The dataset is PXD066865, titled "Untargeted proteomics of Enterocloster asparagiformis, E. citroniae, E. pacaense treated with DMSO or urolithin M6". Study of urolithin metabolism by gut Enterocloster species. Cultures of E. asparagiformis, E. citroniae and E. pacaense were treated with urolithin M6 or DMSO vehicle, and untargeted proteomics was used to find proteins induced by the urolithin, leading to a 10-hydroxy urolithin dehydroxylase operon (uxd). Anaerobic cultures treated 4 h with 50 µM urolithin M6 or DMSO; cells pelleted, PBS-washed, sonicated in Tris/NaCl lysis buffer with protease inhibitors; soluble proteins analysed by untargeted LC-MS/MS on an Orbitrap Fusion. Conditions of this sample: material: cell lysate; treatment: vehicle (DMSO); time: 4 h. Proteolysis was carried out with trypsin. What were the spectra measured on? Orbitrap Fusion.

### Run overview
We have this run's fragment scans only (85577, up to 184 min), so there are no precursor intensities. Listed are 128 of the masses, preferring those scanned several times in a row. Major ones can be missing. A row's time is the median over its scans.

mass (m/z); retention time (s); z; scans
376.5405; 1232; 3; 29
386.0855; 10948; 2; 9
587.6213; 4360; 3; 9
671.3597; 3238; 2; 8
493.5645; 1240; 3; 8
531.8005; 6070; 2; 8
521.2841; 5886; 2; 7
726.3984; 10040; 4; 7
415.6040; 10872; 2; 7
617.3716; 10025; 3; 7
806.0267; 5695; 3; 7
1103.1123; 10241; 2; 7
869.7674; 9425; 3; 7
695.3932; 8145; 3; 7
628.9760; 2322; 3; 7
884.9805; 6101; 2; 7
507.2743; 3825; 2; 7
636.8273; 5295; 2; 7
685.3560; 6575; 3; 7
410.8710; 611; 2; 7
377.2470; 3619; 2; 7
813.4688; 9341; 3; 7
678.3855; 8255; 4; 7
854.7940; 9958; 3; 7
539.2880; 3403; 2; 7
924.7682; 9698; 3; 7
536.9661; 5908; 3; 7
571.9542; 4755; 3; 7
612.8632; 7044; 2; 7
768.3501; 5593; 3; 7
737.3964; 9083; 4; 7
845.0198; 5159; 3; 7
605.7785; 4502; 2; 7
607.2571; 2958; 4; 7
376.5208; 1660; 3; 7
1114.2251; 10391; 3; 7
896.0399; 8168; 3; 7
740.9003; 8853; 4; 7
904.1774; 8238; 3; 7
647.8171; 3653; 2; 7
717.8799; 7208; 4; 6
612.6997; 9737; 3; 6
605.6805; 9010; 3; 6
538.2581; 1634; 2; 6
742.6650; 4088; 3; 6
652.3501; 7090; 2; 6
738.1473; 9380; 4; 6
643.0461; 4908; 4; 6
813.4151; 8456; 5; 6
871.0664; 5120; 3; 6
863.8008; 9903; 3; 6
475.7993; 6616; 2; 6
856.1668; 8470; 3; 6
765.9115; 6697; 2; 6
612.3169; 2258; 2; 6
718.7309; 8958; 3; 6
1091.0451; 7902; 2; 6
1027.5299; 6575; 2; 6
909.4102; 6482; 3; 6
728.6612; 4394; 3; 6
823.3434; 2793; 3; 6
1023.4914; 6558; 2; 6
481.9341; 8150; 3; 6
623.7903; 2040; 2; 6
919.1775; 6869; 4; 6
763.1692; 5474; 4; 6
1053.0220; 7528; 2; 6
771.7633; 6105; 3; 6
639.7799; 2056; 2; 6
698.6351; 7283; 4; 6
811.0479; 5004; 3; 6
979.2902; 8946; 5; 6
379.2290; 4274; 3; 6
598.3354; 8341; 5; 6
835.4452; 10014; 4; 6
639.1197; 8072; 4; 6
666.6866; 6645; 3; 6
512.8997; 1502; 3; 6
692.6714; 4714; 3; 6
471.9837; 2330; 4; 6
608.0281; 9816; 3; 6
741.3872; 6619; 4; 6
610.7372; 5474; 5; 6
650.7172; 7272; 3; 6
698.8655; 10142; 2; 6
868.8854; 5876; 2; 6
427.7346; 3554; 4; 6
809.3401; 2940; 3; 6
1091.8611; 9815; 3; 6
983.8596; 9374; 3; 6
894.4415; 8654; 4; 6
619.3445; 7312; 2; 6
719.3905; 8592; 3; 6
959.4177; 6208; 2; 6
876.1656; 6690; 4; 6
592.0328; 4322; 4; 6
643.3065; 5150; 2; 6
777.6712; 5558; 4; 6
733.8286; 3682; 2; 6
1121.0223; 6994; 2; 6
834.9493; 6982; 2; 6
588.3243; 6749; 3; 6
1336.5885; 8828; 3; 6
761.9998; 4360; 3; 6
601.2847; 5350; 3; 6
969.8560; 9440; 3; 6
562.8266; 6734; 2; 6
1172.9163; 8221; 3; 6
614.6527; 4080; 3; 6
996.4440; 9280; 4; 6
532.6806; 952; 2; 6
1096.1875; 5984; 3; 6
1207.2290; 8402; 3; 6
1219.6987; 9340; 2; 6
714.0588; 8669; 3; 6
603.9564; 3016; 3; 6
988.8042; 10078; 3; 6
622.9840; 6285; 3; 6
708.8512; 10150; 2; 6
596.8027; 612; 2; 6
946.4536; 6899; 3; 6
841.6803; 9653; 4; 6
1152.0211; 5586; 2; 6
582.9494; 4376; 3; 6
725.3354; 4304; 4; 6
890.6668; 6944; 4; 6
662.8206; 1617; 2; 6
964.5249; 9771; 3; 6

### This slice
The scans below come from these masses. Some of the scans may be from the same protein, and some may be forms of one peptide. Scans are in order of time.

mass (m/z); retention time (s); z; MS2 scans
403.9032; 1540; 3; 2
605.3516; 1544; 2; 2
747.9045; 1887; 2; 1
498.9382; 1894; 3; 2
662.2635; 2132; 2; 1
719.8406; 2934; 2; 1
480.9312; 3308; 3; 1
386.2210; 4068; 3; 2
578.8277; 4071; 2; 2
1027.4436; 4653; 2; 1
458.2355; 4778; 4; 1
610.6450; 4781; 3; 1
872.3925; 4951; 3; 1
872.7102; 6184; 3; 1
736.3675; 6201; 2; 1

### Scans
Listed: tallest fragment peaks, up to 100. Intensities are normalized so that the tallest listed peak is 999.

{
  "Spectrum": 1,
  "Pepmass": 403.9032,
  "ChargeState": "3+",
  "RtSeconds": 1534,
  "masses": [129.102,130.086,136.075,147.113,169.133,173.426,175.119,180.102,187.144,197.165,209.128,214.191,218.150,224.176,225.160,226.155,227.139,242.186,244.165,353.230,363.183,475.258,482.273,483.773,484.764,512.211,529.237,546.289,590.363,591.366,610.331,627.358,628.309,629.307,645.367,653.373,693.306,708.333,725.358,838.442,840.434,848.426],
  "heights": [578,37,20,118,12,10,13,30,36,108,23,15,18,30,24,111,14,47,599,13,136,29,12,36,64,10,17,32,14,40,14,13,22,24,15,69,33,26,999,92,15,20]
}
Peak annotations:
ion	m/z
y1	147.113
y2	244.165
y3++	180.102
y8++	484.764
b2	242.186
b8++	483.773
y1-H2O	129.102
y1-NH3	130.086
y2-H2O	226.155
y2-NH3	227.139
b2-H2O	224.176
b2-NH3	225.160
b6-H2O++	353.230
b8-NH3++	475.258
a2	214.191
int PVRE	482.273
int REQD	529.237
int PVREQ	610.331
int PVREQD	725.358
Peptide: KIPVREQDPK
Confidence: strong, 90%

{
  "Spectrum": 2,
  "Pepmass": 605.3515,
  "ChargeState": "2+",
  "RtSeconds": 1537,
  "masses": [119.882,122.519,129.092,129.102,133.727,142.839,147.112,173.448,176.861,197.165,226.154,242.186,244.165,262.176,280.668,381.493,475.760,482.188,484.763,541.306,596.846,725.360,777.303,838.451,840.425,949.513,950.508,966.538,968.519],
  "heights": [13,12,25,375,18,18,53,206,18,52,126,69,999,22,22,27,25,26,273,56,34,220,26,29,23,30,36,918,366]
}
The same neutral mass as scan 1, in a different charge state and at about the same time. Recurring here: that scan's b2, y1, y2 and y8++.
Peak annotations:
ion	m/z
y1	147.112
y2	244.165
y8	968.519
y8++	484.763
y9++	541.306
b2	242.186
b8	966.538
y1-H2O	129.102
y2-H2O	226.154
y8-H2O	950.508
y8-H2O++	475.760
b8-NH3	949.513
prec-NH3++	596.846
int PVREQD	725.360
Peptide: KIPVREQDPK
Confidence: strong, 90%

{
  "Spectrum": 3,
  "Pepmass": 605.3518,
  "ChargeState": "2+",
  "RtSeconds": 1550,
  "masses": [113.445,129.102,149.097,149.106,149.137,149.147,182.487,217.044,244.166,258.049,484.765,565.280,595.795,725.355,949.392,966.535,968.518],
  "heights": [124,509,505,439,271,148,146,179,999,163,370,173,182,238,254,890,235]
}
The same precursor as scan 2 and at about the same time. Recurring here: that scan's b8, y2, y8 and y8++.
Peak annotations:
ion	m/z
y2	244.166
y8	968.518
y8++	484.765
b8	966.535
y1-H2O	129.102
int PVREQD	725.355
Peptide: KIPVREQDPK
Confidence: weak, 60%

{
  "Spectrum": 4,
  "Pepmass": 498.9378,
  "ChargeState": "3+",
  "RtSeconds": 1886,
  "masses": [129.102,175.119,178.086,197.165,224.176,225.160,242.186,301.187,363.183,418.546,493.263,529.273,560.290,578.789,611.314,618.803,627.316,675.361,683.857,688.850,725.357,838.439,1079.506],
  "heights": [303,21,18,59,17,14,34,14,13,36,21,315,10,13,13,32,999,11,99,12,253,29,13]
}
Peak annotations:
ion	m/z
y1	175.119
y4	529.273
y9++	578.789
y10++	627.316
y10+++	418.546
y11++	683.857
b2	242.186
y10-NH3++	618.803
b2-H2O	224.176
b2-NH3	225.160
prec-NH3+++	493.263
int PVREQD	725.357
Peptide: KIPVREQDPQER
Confidence: strong, 90%

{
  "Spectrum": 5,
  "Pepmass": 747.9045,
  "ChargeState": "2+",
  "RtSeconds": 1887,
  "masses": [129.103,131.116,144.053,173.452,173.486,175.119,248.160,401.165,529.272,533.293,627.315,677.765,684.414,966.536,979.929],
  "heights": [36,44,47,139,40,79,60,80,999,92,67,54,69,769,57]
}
The same neutral mass as scan 4, in a different charge state and at about the same time. Recurring here: scan 4's y1, y4 and y10++.
Peak annotations:
ion	m/z
y1	175.119
y4	529.272
y10++	627.315
b8	966.536
Peptide: KIPVREQDPQER
Confidence: strong, 90%

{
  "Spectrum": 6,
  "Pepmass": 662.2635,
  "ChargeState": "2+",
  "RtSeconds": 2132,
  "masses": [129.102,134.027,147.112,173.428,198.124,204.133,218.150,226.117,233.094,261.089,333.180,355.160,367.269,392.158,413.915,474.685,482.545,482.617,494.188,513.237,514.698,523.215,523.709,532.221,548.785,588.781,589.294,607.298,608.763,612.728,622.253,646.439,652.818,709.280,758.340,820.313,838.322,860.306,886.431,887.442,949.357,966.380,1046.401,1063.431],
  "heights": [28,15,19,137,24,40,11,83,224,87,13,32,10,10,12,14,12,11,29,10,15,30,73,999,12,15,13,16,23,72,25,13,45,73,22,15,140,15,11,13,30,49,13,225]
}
Peak annotations:
ion	m/z
y1	147.112
y2	204.133
y3	333.180
y4	494.188
y5	622.253
y6	709.280
y7	838.322
y8	966.380
y9	1063.431
y9++	532.221
y10++	612.728
b2	261.089
y1-H2O	129.102
y7-H2O	820.313
y8-NH3	949.357
y8-H2O++	474.685
y9-NH3	1046.401
y9-H2O++	523.215
y9-NH3++	523.709
a2	233.094
int PQ-CO	198.124
int PQ	226.117
int PQE	355.160
Peptide: VC[+58.0055]PQESQC[+58.0055]EGK
Confidence: strong, 90%

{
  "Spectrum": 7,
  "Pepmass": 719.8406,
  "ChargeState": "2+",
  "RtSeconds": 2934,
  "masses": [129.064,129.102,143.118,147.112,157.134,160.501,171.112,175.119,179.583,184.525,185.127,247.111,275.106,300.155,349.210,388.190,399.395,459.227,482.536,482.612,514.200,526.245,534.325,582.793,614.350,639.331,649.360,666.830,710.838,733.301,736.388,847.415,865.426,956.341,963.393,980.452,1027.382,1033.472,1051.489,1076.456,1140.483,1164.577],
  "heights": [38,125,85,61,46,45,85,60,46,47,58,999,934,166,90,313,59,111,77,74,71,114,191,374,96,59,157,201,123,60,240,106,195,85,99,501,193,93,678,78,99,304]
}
Peak annotations:
ion	m/z
y1	147.112
y3	349.210
y5	534.325
y6	649.360
y7	736.388
y8	865.426
y9	980.452
y10	1051.489
y10++	526.245
y11	1164.577
y11++	582.793
y12++	639.331
b2	275.106
b3	388.190
b4	459.227
y1-H2O	129.102
y8-H2O	847.415
y10-H2O	1033.472
a2	247.111
prec-H2O++	710.838
int IA-CO	157.134
int IA	185.127
int IAD	300.155
Peptide: C[+58.0055]IIADESN[+0.9840]GKTTK
Confidence: strong, 90%

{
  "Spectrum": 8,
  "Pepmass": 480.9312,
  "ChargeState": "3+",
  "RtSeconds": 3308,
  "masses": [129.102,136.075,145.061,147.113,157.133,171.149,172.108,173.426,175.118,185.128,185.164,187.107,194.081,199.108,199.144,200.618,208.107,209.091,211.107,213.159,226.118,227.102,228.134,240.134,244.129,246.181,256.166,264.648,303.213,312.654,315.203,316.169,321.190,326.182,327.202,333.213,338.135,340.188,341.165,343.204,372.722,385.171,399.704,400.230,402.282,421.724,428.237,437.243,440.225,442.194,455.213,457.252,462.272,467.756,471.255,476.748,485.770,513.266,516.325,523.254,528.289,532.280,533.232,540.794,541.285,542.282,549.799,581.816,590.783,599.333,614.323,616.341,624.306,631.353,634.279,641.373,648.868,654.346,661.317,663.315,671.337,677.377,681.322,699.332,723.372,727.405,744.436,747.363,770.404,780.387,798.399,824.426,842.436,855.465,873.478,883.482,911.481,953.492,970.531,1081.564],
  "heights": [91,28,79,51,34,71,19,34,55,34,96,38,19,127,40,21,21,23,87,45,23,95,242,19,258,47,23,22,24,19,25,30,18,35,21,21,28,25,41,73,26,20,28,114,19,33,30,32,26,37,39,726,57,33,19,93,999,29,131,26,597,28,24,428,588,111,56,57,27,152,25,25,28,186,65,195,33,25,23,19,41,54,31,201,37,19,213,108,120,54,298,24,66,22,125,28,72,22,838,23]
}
Peak annotations:
ion	m/z
y1	147.113
y2	303.213
y3	402.282
y4	516.325
y5	631.353
y6	744.436
y6++	372.722
y7	873.478
y7++	437.243
y8	970.531
y8++	485.770
y9++	549.799
y10++	599.333
y11++	648.868
y12++	677.377
b2	145.061
b3	244.129
b5	471.255
y1-H2O	129.102
y5-NH3	614.323
y6-NH3	727.405
y7-H2O	855.465
y7-H2O++	428.237
y9-NH3	1081.564
y9-H2O++	540.794
y9-NH3++	541.285
b3-H2O	226.118
int VV-CO	171.149
int PE-CO	199.108
int VV	199.144
int PE-H2O	209.091
int PE	227.102
int VQ	228.134
int GVV	256.166
int VVQ	327.202
int PEI	340.188
int PEID	455.213
Peptide: SGVVQPEIDNVRK
Confidence: very strong, 99%

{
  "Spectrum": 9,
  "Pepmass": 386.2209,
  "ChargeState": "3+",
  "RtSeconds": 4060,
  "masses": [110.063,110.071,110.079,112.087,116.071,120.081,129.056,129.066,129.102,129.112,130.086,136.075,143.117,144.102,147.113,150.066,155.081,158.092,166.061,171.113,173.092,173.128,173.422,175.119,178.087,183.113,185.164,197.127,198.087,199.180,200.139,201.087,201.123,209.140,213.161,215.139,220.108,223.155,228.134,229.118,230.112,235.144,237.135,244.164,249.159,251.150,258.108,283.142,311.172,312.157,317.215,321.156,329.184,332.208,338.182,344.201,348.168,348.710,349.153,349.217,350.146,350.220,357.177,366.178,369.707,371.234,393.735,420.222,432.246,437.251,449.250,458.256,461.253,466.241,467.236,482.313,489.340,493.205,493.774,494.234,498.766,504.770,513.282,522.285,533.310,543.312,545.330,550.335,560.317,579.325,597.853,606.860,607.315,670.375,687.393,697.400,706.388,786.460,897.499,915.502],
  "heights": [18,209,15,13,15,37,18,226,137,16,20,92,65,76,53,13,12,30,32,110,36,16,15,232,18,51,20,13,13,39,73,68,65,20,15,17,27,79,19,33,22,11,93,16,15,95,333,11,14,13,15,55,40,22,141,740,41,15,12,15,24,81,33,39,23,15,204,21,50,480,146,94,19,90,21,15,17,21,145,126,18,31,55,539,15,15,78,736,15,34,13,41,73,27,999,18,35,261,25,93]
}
Peak annotations:
ion	m/z
y1	175.119
y2	338.182
y3	437.251
y4	550.335
y5	687.393
y5++	344.201
y6	786.460
y6++	393.735
y7	915.502
y7++	458.256
y8++	493.774
y9++	522.285
b2	171.113
b6	607.315
y1-NH3	158.092
y2-NH3	321.156
y3-NH3	420.222
y4-NH3	533.310
y7-H2O	897.499
y7-H2O++	449.250
y9-H2O++	513.282
a2	143.117
a6	579.325
int GA	129.066
int AE-CO	173.092
int IV-CO	185.164
int AE	201.087
int EV-CO	201.123
int VH-CO	209.140
int IV	213.161
int HI-CO	223.155
int EV	229.118
int VH	237.135
int HI	251.150
int GAE	258.108
int EVH-H2O	348.168
int VHI	350.220
int GAEV	357.177
int EVH	366.178
imm(H)	110.071
imm(R-NH3)	112.087
imm(R)	129.112
imm(Y)	136.075
Peptide: LGAEVHIVYR
Confidence: very strong, 99%

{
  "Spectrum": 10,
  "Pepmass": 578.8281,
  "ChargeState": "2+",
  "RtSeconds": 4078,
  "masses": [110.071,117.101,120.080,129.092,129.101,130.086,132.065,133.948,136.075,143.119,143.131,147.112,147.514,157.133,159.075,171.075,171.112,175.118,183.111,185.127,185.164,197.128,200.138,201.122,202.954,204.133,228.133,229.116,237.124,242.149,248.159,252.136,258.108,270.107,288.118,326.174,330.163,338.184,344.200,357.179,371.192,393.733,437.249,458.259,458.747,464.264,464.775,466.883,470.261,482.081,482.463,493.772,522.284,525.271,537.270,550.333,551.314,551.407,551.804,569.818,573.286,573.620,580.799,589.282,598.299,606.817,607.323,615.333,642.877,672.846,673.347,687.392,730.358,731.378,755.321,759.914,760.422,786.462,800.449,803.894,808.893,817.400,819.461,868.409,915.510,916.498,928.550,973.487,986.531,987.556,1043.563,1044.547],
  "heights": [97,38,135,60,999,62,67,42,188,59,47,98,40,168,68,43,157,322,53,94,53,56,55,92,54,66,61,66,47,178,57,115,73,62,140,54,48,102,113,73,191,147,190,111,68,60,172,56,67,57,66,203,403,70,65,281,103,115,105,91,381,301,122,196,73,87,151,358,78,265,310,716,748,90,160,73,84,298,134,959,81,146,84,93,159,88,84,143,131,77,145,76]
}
The same neutral mass as scan 9, at another charge and at about the same time. Recurring here: scan 9's y5, y5++, y6, y6++, y7, y7++, y8++ and y9++.
Peak annotations:
ion	m/z
y1	175.118
y2	338.184
y3	437.249
y4	550.333
y5	687.392
y5++	344.200
y6	786.462
y6++	393.733
y7	915.510
y7++	458.259
y8	986.531
y8++	493.772
y9	1043.563
y9++	522.284
b2	171.112
b3	242.149
b4	371.192
b5	470.261
b6	607.323
b8	819.461
a2	143.119
prec-H2O++	569.818
int GAE	258.108
int GAEV	357.179
imm(H)	110.071
imm(Y)	136.075
Peptide: LGAEVHIVYR
Confidence: very strong, 99%

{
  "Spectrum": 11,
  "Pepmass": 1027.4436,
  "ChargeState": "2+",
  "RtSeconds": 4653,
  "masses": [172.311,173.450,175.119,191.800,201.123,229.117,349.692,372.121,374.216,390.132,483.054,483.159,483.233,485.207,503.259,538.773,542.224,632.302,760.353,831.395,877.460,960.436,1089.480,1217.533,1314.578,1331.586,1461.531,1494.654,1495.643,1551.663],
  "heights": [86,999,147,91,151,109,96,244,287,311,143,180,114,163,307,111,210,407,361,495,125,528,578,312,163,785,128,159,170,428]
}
Peak annotations:
ion	m/z
y1	175.119
y3	374.216
y4	503.259
y5	632.302
y6	760.353
y7	831.395
y8	960.436
y9	1089.480
y10	1217.533
y11	1331.586
y12	1494.654
y13	1551.663
b2	229.117
b3	390.132
y11-NH3	1314.578
b3-H2O	372.121
b4-H2O	485.207
b5-H2O	542.224
a2	201.123
Peptide: EVC[+58.0055]LGYNQEEAQEEAQR
Confidence: strong, 90%

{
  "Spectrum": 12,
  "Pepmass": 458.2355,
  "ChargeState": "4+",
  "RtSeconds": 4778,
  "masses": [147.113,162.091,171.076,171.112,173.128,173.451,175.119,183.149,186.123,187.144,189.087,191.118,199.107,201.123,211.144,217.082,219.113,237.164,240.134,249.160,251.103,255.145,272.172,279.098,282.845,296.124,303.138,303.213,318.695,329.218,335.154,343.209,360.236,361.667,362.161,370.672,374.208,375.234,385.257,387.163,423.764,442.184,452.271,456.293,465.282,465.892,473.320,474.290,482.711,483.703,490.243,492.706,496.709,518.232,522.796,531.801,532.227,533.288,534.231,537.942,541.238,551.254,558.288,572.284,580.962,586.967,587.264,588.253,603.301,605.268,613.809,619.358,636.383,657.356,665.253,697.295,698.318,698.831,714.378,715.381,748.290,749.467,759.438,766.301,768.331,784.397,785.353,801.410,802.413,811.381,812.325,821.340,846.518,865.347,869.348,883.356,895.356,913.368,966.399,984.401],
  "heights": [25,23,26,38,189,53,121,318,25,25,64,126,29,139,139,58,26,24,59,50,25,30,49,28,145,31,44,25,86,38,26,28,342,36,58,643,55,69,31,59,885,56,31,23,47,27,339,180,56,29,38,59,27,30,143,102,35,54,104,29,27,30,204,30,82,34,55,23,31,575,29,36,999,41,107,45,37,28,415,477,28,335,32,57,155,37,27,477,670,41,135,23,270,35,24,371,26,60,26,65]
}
Peak annotations:
ion	m/z
y1	175.119
y2	303.213
y3	360.236
y4	473.320
y4++	237.164
y5	636.383
y5++	318.695
y6	749.467
y6++	375.234
y7	846.518
y7++	423.764
y7+++	282.845
y8++	474.290
y9++	531.801
y13+++	537.942
y14+++	586.967
b2	219.113
b4	490.243
b5	605.268
b5++	303.138
b6	768.331
b7	883.356
b7++	442.184
b8	984.401
b8++	492.706
b9++	541.238
y3-NH3	343.209
y4-NH3	456.293
y5-NH3	619.358
y8-H2O++	465.282
y9-H2O++	522.796
b7-H2O	865.347
b8-H2O	966.399
b8-H2O++	483.703
b9-H2O++	532.227
a2	191.118
int LG	171.112
int PI-CO	183.149
int GK	186.123
int DT-CO	189.087
int TP	199.107
int PI	211.144
int DT	217.082
int DY-CO	251.103
int DY	279.098
int PIY	374.208
int RDD	387.163
int FRDD	534.231
Peptide: AFRDDYDTPIYLGKR
Confidence: very strong, 99%

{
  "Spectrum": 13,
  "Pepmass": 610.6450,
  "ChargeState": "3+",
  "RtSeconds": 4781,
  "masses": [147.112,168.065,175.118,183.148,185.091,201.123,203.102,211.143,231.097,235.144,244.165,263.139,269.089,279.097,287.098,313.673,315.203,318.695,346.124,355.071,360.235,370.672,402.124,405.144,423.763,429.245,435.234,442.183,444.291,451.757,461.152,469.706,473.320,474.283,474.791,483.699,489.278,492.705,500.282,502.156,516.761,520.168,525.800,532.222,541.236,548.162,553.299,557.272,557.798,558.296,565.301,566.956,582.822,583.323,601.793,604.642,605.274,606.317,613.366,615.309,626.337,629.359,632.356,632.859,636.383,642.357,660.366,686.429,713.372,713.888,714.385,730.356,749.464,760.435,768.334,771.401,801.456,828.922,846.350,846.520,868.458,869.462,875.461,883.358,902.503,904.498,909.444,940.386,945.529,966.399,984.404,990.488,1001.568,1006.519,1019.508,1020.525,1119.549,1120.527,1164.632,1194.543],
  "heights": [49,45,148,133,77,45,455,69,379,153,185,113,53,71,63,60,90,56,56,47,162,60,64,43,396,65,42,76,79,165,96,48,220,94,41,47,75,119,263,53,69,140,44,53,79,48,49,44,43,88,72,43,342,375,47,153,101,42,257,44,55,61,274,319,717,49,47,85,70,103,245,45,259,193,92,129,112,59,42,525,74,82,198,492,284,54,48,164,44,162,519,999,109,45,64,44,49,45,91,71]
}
The same neutral mass as scan 12, in a different charge state and at about the same time. Shared peaks include scan 12's y3, y4, y5, y5++, y6, y7, y7++ and y8++.
Peak annotations:
ion	m/z
y1	175.118
y3	360.235
y4	473.320
y5	636.383
y5++	318.695
y6	749.464
y7	846.520
y7++	423.763
y8++	474.283
b5	605.274
b6	768.334
b7	883.358
b7++	442.183
b8	984.404
b8++	492.705
b9++	541.236
b10	1194.543
b8-H2O	966.399
b8-H2O++	483.699
b9-H2O++	532.222
prec-H2O+++	604.642
Peptide: AFRDDYDTPIYLGKR
Confidence: very strong, 99%

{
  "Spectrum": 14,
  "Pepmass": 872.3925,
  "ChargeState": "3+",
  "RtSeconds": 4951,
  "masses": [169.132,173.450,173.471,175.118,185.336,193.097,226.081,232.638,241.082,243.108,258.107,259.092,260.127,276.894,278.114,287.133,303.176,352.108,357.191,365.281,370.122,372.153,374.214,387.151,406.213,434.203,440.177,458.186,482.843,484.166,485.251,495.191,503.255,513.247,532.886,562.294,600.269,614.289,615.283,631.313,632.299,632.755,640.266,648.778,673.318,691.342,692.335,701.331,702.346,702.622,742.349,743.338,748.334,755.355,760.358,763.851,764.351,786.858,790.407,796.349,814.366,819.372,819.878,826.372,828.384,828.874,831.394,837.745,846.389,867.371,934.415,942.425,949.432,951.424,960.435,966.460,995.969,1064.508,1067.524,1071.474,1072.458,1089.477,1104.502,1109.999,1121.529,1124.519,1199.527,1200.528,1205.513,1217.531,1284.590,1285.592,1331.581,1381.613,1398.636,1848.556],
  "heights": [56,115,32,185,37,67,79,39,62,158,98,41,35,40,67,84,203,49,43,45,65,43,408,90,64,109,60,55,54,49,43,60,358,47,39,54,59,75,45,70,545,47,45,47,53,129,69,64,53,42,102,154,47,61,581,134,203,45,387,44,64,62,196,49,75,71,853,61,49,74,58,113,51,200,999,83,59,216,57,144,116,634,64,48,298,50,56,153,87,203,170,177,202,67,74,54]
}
Compared with scan 11, this peptide measures about 561.28 Da heavier. Shared peaks include scan 11's y4, y5, y6, y7, y8, y9, y10 and y11. Moved by the same mass: scan 11's b2 to 790.407 (b7 here), b3 to 951.424 (b8 here).
Peak annotations:
ion	m/z
y1	175.118
y2	303.176
y3	374.214
y4	503.255
y5	632.299
y6	760.358
y7	831.394
y8	960.435
y9	1089.477
y10	1217.531
y11	1331.581
b3	287.133
b4	434.203
b5	562.294
b6	691.342
b7	790.407
b8	951.424
b9	1064.508
b10	1121.529
b11	1284.590
b12	1398.636
b13++	763.851
y3-NH3	357.191
y4-H2O	485.251
y5-H2O	614.289
y6-H2O	742.349
y6-NH3	743.338
y7-NH3	814.366
y8-H2O	942.425
y9-H2O	1071.474
y9-NH3	1072.458
y10-H2O	1199.527
y10-H2O++	600.269
b10-NH3	1104.502
b12-NH3	1381.613
b14-H2O++	819.372
int EE-H2O	241.082
int NQ	243.108
int QE	258.107
int EE	259.092
int YN	278.114
int NQE	372.153
int QEE	387.151
int QEEA	458.186
int C[+58.0055]LGY	495.191
b13++ M+1	764.351
b11 M+1	1285.592
Peptide: ATNFKEVC[+58.0055]LGYNQEEAQEEAQR
Confidence: strong, 90%

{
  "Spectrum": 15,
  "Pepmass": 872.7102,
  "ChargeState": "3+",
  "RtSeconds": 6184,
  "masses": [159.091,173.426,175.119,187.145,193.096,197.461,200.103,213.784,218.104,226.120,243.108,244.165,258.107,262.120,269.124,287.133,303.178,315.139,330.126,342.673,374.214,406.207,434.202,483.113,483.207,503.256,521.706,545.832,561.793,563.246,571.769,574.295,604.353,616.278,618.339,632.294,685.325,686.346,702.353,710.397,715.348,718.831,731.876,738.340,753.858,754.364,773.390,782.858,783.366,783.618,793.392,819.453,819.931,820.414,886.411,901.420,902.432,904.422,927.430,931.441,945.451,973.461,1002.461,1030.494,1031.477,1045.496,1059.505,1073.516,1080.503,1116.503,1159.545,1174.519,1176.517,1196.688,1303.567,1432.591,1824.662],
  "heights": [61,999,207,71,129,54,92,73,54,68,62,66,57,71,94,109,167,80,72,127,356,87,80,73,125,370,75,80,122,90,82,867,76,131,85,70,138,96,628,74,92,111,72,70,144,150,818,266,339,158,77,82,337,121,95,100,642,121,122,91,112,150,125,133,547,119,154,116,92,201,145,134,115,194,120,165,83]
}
Relative to scan 11, this peptide measures about 562.24 Da heavier. Shared peaks include that scan's y1, y3, y4 and y5.
Peak annotations:
ion	m/z
y1	175.119
y2	303.178
y3	374.214
y4	503.256
y5	632.294
b3	287.133
b4	434.202
b5	563.246
b3-H2O	269.124
a4	406.207
Peptide: ATNFEEVC[+58.0055]LGYNQEEAQEEAQR
Confidence: strong, 90%

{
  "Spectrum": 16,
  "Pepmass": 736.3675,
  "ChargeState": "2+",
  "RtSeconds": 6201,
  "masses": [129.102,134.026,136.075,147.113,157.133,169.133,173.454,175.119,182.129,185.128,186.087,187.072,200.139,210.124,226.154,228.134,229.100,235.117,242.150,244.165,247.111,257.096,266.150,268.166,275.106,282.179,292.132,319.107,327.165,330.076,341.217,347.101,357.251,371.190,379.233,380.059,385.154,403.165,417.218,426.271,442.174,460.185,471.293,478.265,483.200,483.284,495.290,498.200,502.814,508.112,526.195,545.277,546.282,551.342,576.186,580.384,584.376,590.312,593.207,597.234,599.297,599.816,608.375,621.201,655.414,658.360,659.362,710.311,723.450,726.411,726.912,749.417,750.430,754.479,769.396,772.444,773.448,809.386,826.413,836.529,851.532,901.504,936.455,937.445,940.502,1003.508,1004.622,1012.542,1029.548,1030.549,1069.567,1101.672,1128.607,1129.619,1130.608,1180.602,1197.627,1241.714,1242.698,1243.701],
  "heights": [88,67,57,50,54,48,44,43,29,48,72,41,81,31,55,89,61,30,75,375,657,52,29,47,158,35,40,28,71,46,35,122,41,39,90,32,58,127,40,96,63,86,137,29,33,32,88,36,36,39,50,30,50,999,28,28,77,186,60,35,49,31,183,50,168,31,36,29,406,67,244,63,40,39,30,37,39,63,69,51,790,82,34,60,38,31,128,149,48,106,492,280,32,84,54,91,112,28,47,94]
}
Peak annotations:
ion	m/z
y1	147.113
y2	244.165
y3	357.251
y4	471.293
y5	584.376
y6	655.414
y7	754.479
y8	851.532
y8++	426.271
y9	1012.542
y10	1069.567
y11	1197.627
b2	275.106
b3	403.165
b4	460.185
b5	621.201
y1-H2O	129.102
y2-H2O	226.154
y11-NH3	1180.602
b2-H2O	257.096
b3-H2O	385.154
b4-H2O	442.174
a1	134.026
a2	247.111
a5	593.207
int PVA	268.166
int INI	341.217
int QGC[+58.0055]	347.101
int PVAIN	495.290
int PVAINI	608.375
Peptide: C[+58.0055]IQGC[+58.0055]PVAINIPK
Confidence: strong, 90%
Looks chimeric with: ALGEPPAIPVAPAIR, 2+, precursor 736.44. Ions: y1 175.119, b2 185.128, b3 242.150, b4 371.190, y7 723.450, b8 749.417, y8 836.529, y10 1004.622, y11 1101.672

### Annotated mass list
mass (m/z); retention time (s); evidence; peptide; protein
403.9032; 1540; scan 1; KIPVREQDPK; gltA
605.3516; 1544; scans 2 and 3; KIPVREQDPK; gltA
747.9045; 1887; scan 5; KIPVREQDPQER; a variant or close relative of gltA
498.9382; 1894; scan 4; KIPVREQDPQER; a variant or close relative of gltA
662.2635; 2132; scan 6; VC[+58.0055]PQESQC[+58.0055]EGK; gltA
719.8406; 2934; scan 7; C[+58.0055]IIADESN[+0.9840]GKTTK; a variant or close relative of gltA
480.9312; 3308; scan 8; SGVVQPEIDNVRK; a variant or close relative of gltA
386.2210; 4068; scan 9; LGAEVHIVYR; a variant or close relative of gltA
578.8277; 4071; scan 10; LGAEVHIVYR; a variant or close relative of gltA
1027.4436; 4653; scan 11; EVC[+58.0055]LGYNQEEAQEEAQR; gltA
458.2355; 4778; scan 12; AFRDDYDTPIYLGKR; a variant or close relative of gltA
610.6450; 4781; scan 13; AFRDDYDTPIYLGKR; a variant or close relative of gltA
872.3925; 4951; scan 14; ATNFKEVC[+58.0055]LGYNQEEAQEEAQR; a variant or close relative of gltA
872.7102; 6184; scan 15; ATNFEEVC[+58.0055]LGYNQEEAQEEAQR; gltA
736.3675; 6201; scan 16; C[+58.0055]IQGC[+58.0055]PVAINIPK; a variant or close relative of gltA

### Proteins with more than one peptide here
- Scans 1, 2, 4, 5, 6, 7, 8, 9, 10, 11, 12, 13, 14, 15 and 16: 11 peptides of NADPH-dependent glutamate synthase (gltA, A0ABV1DFQ2, Enterocloster hominis) or of its close relatives. Scan 3 may belong here too.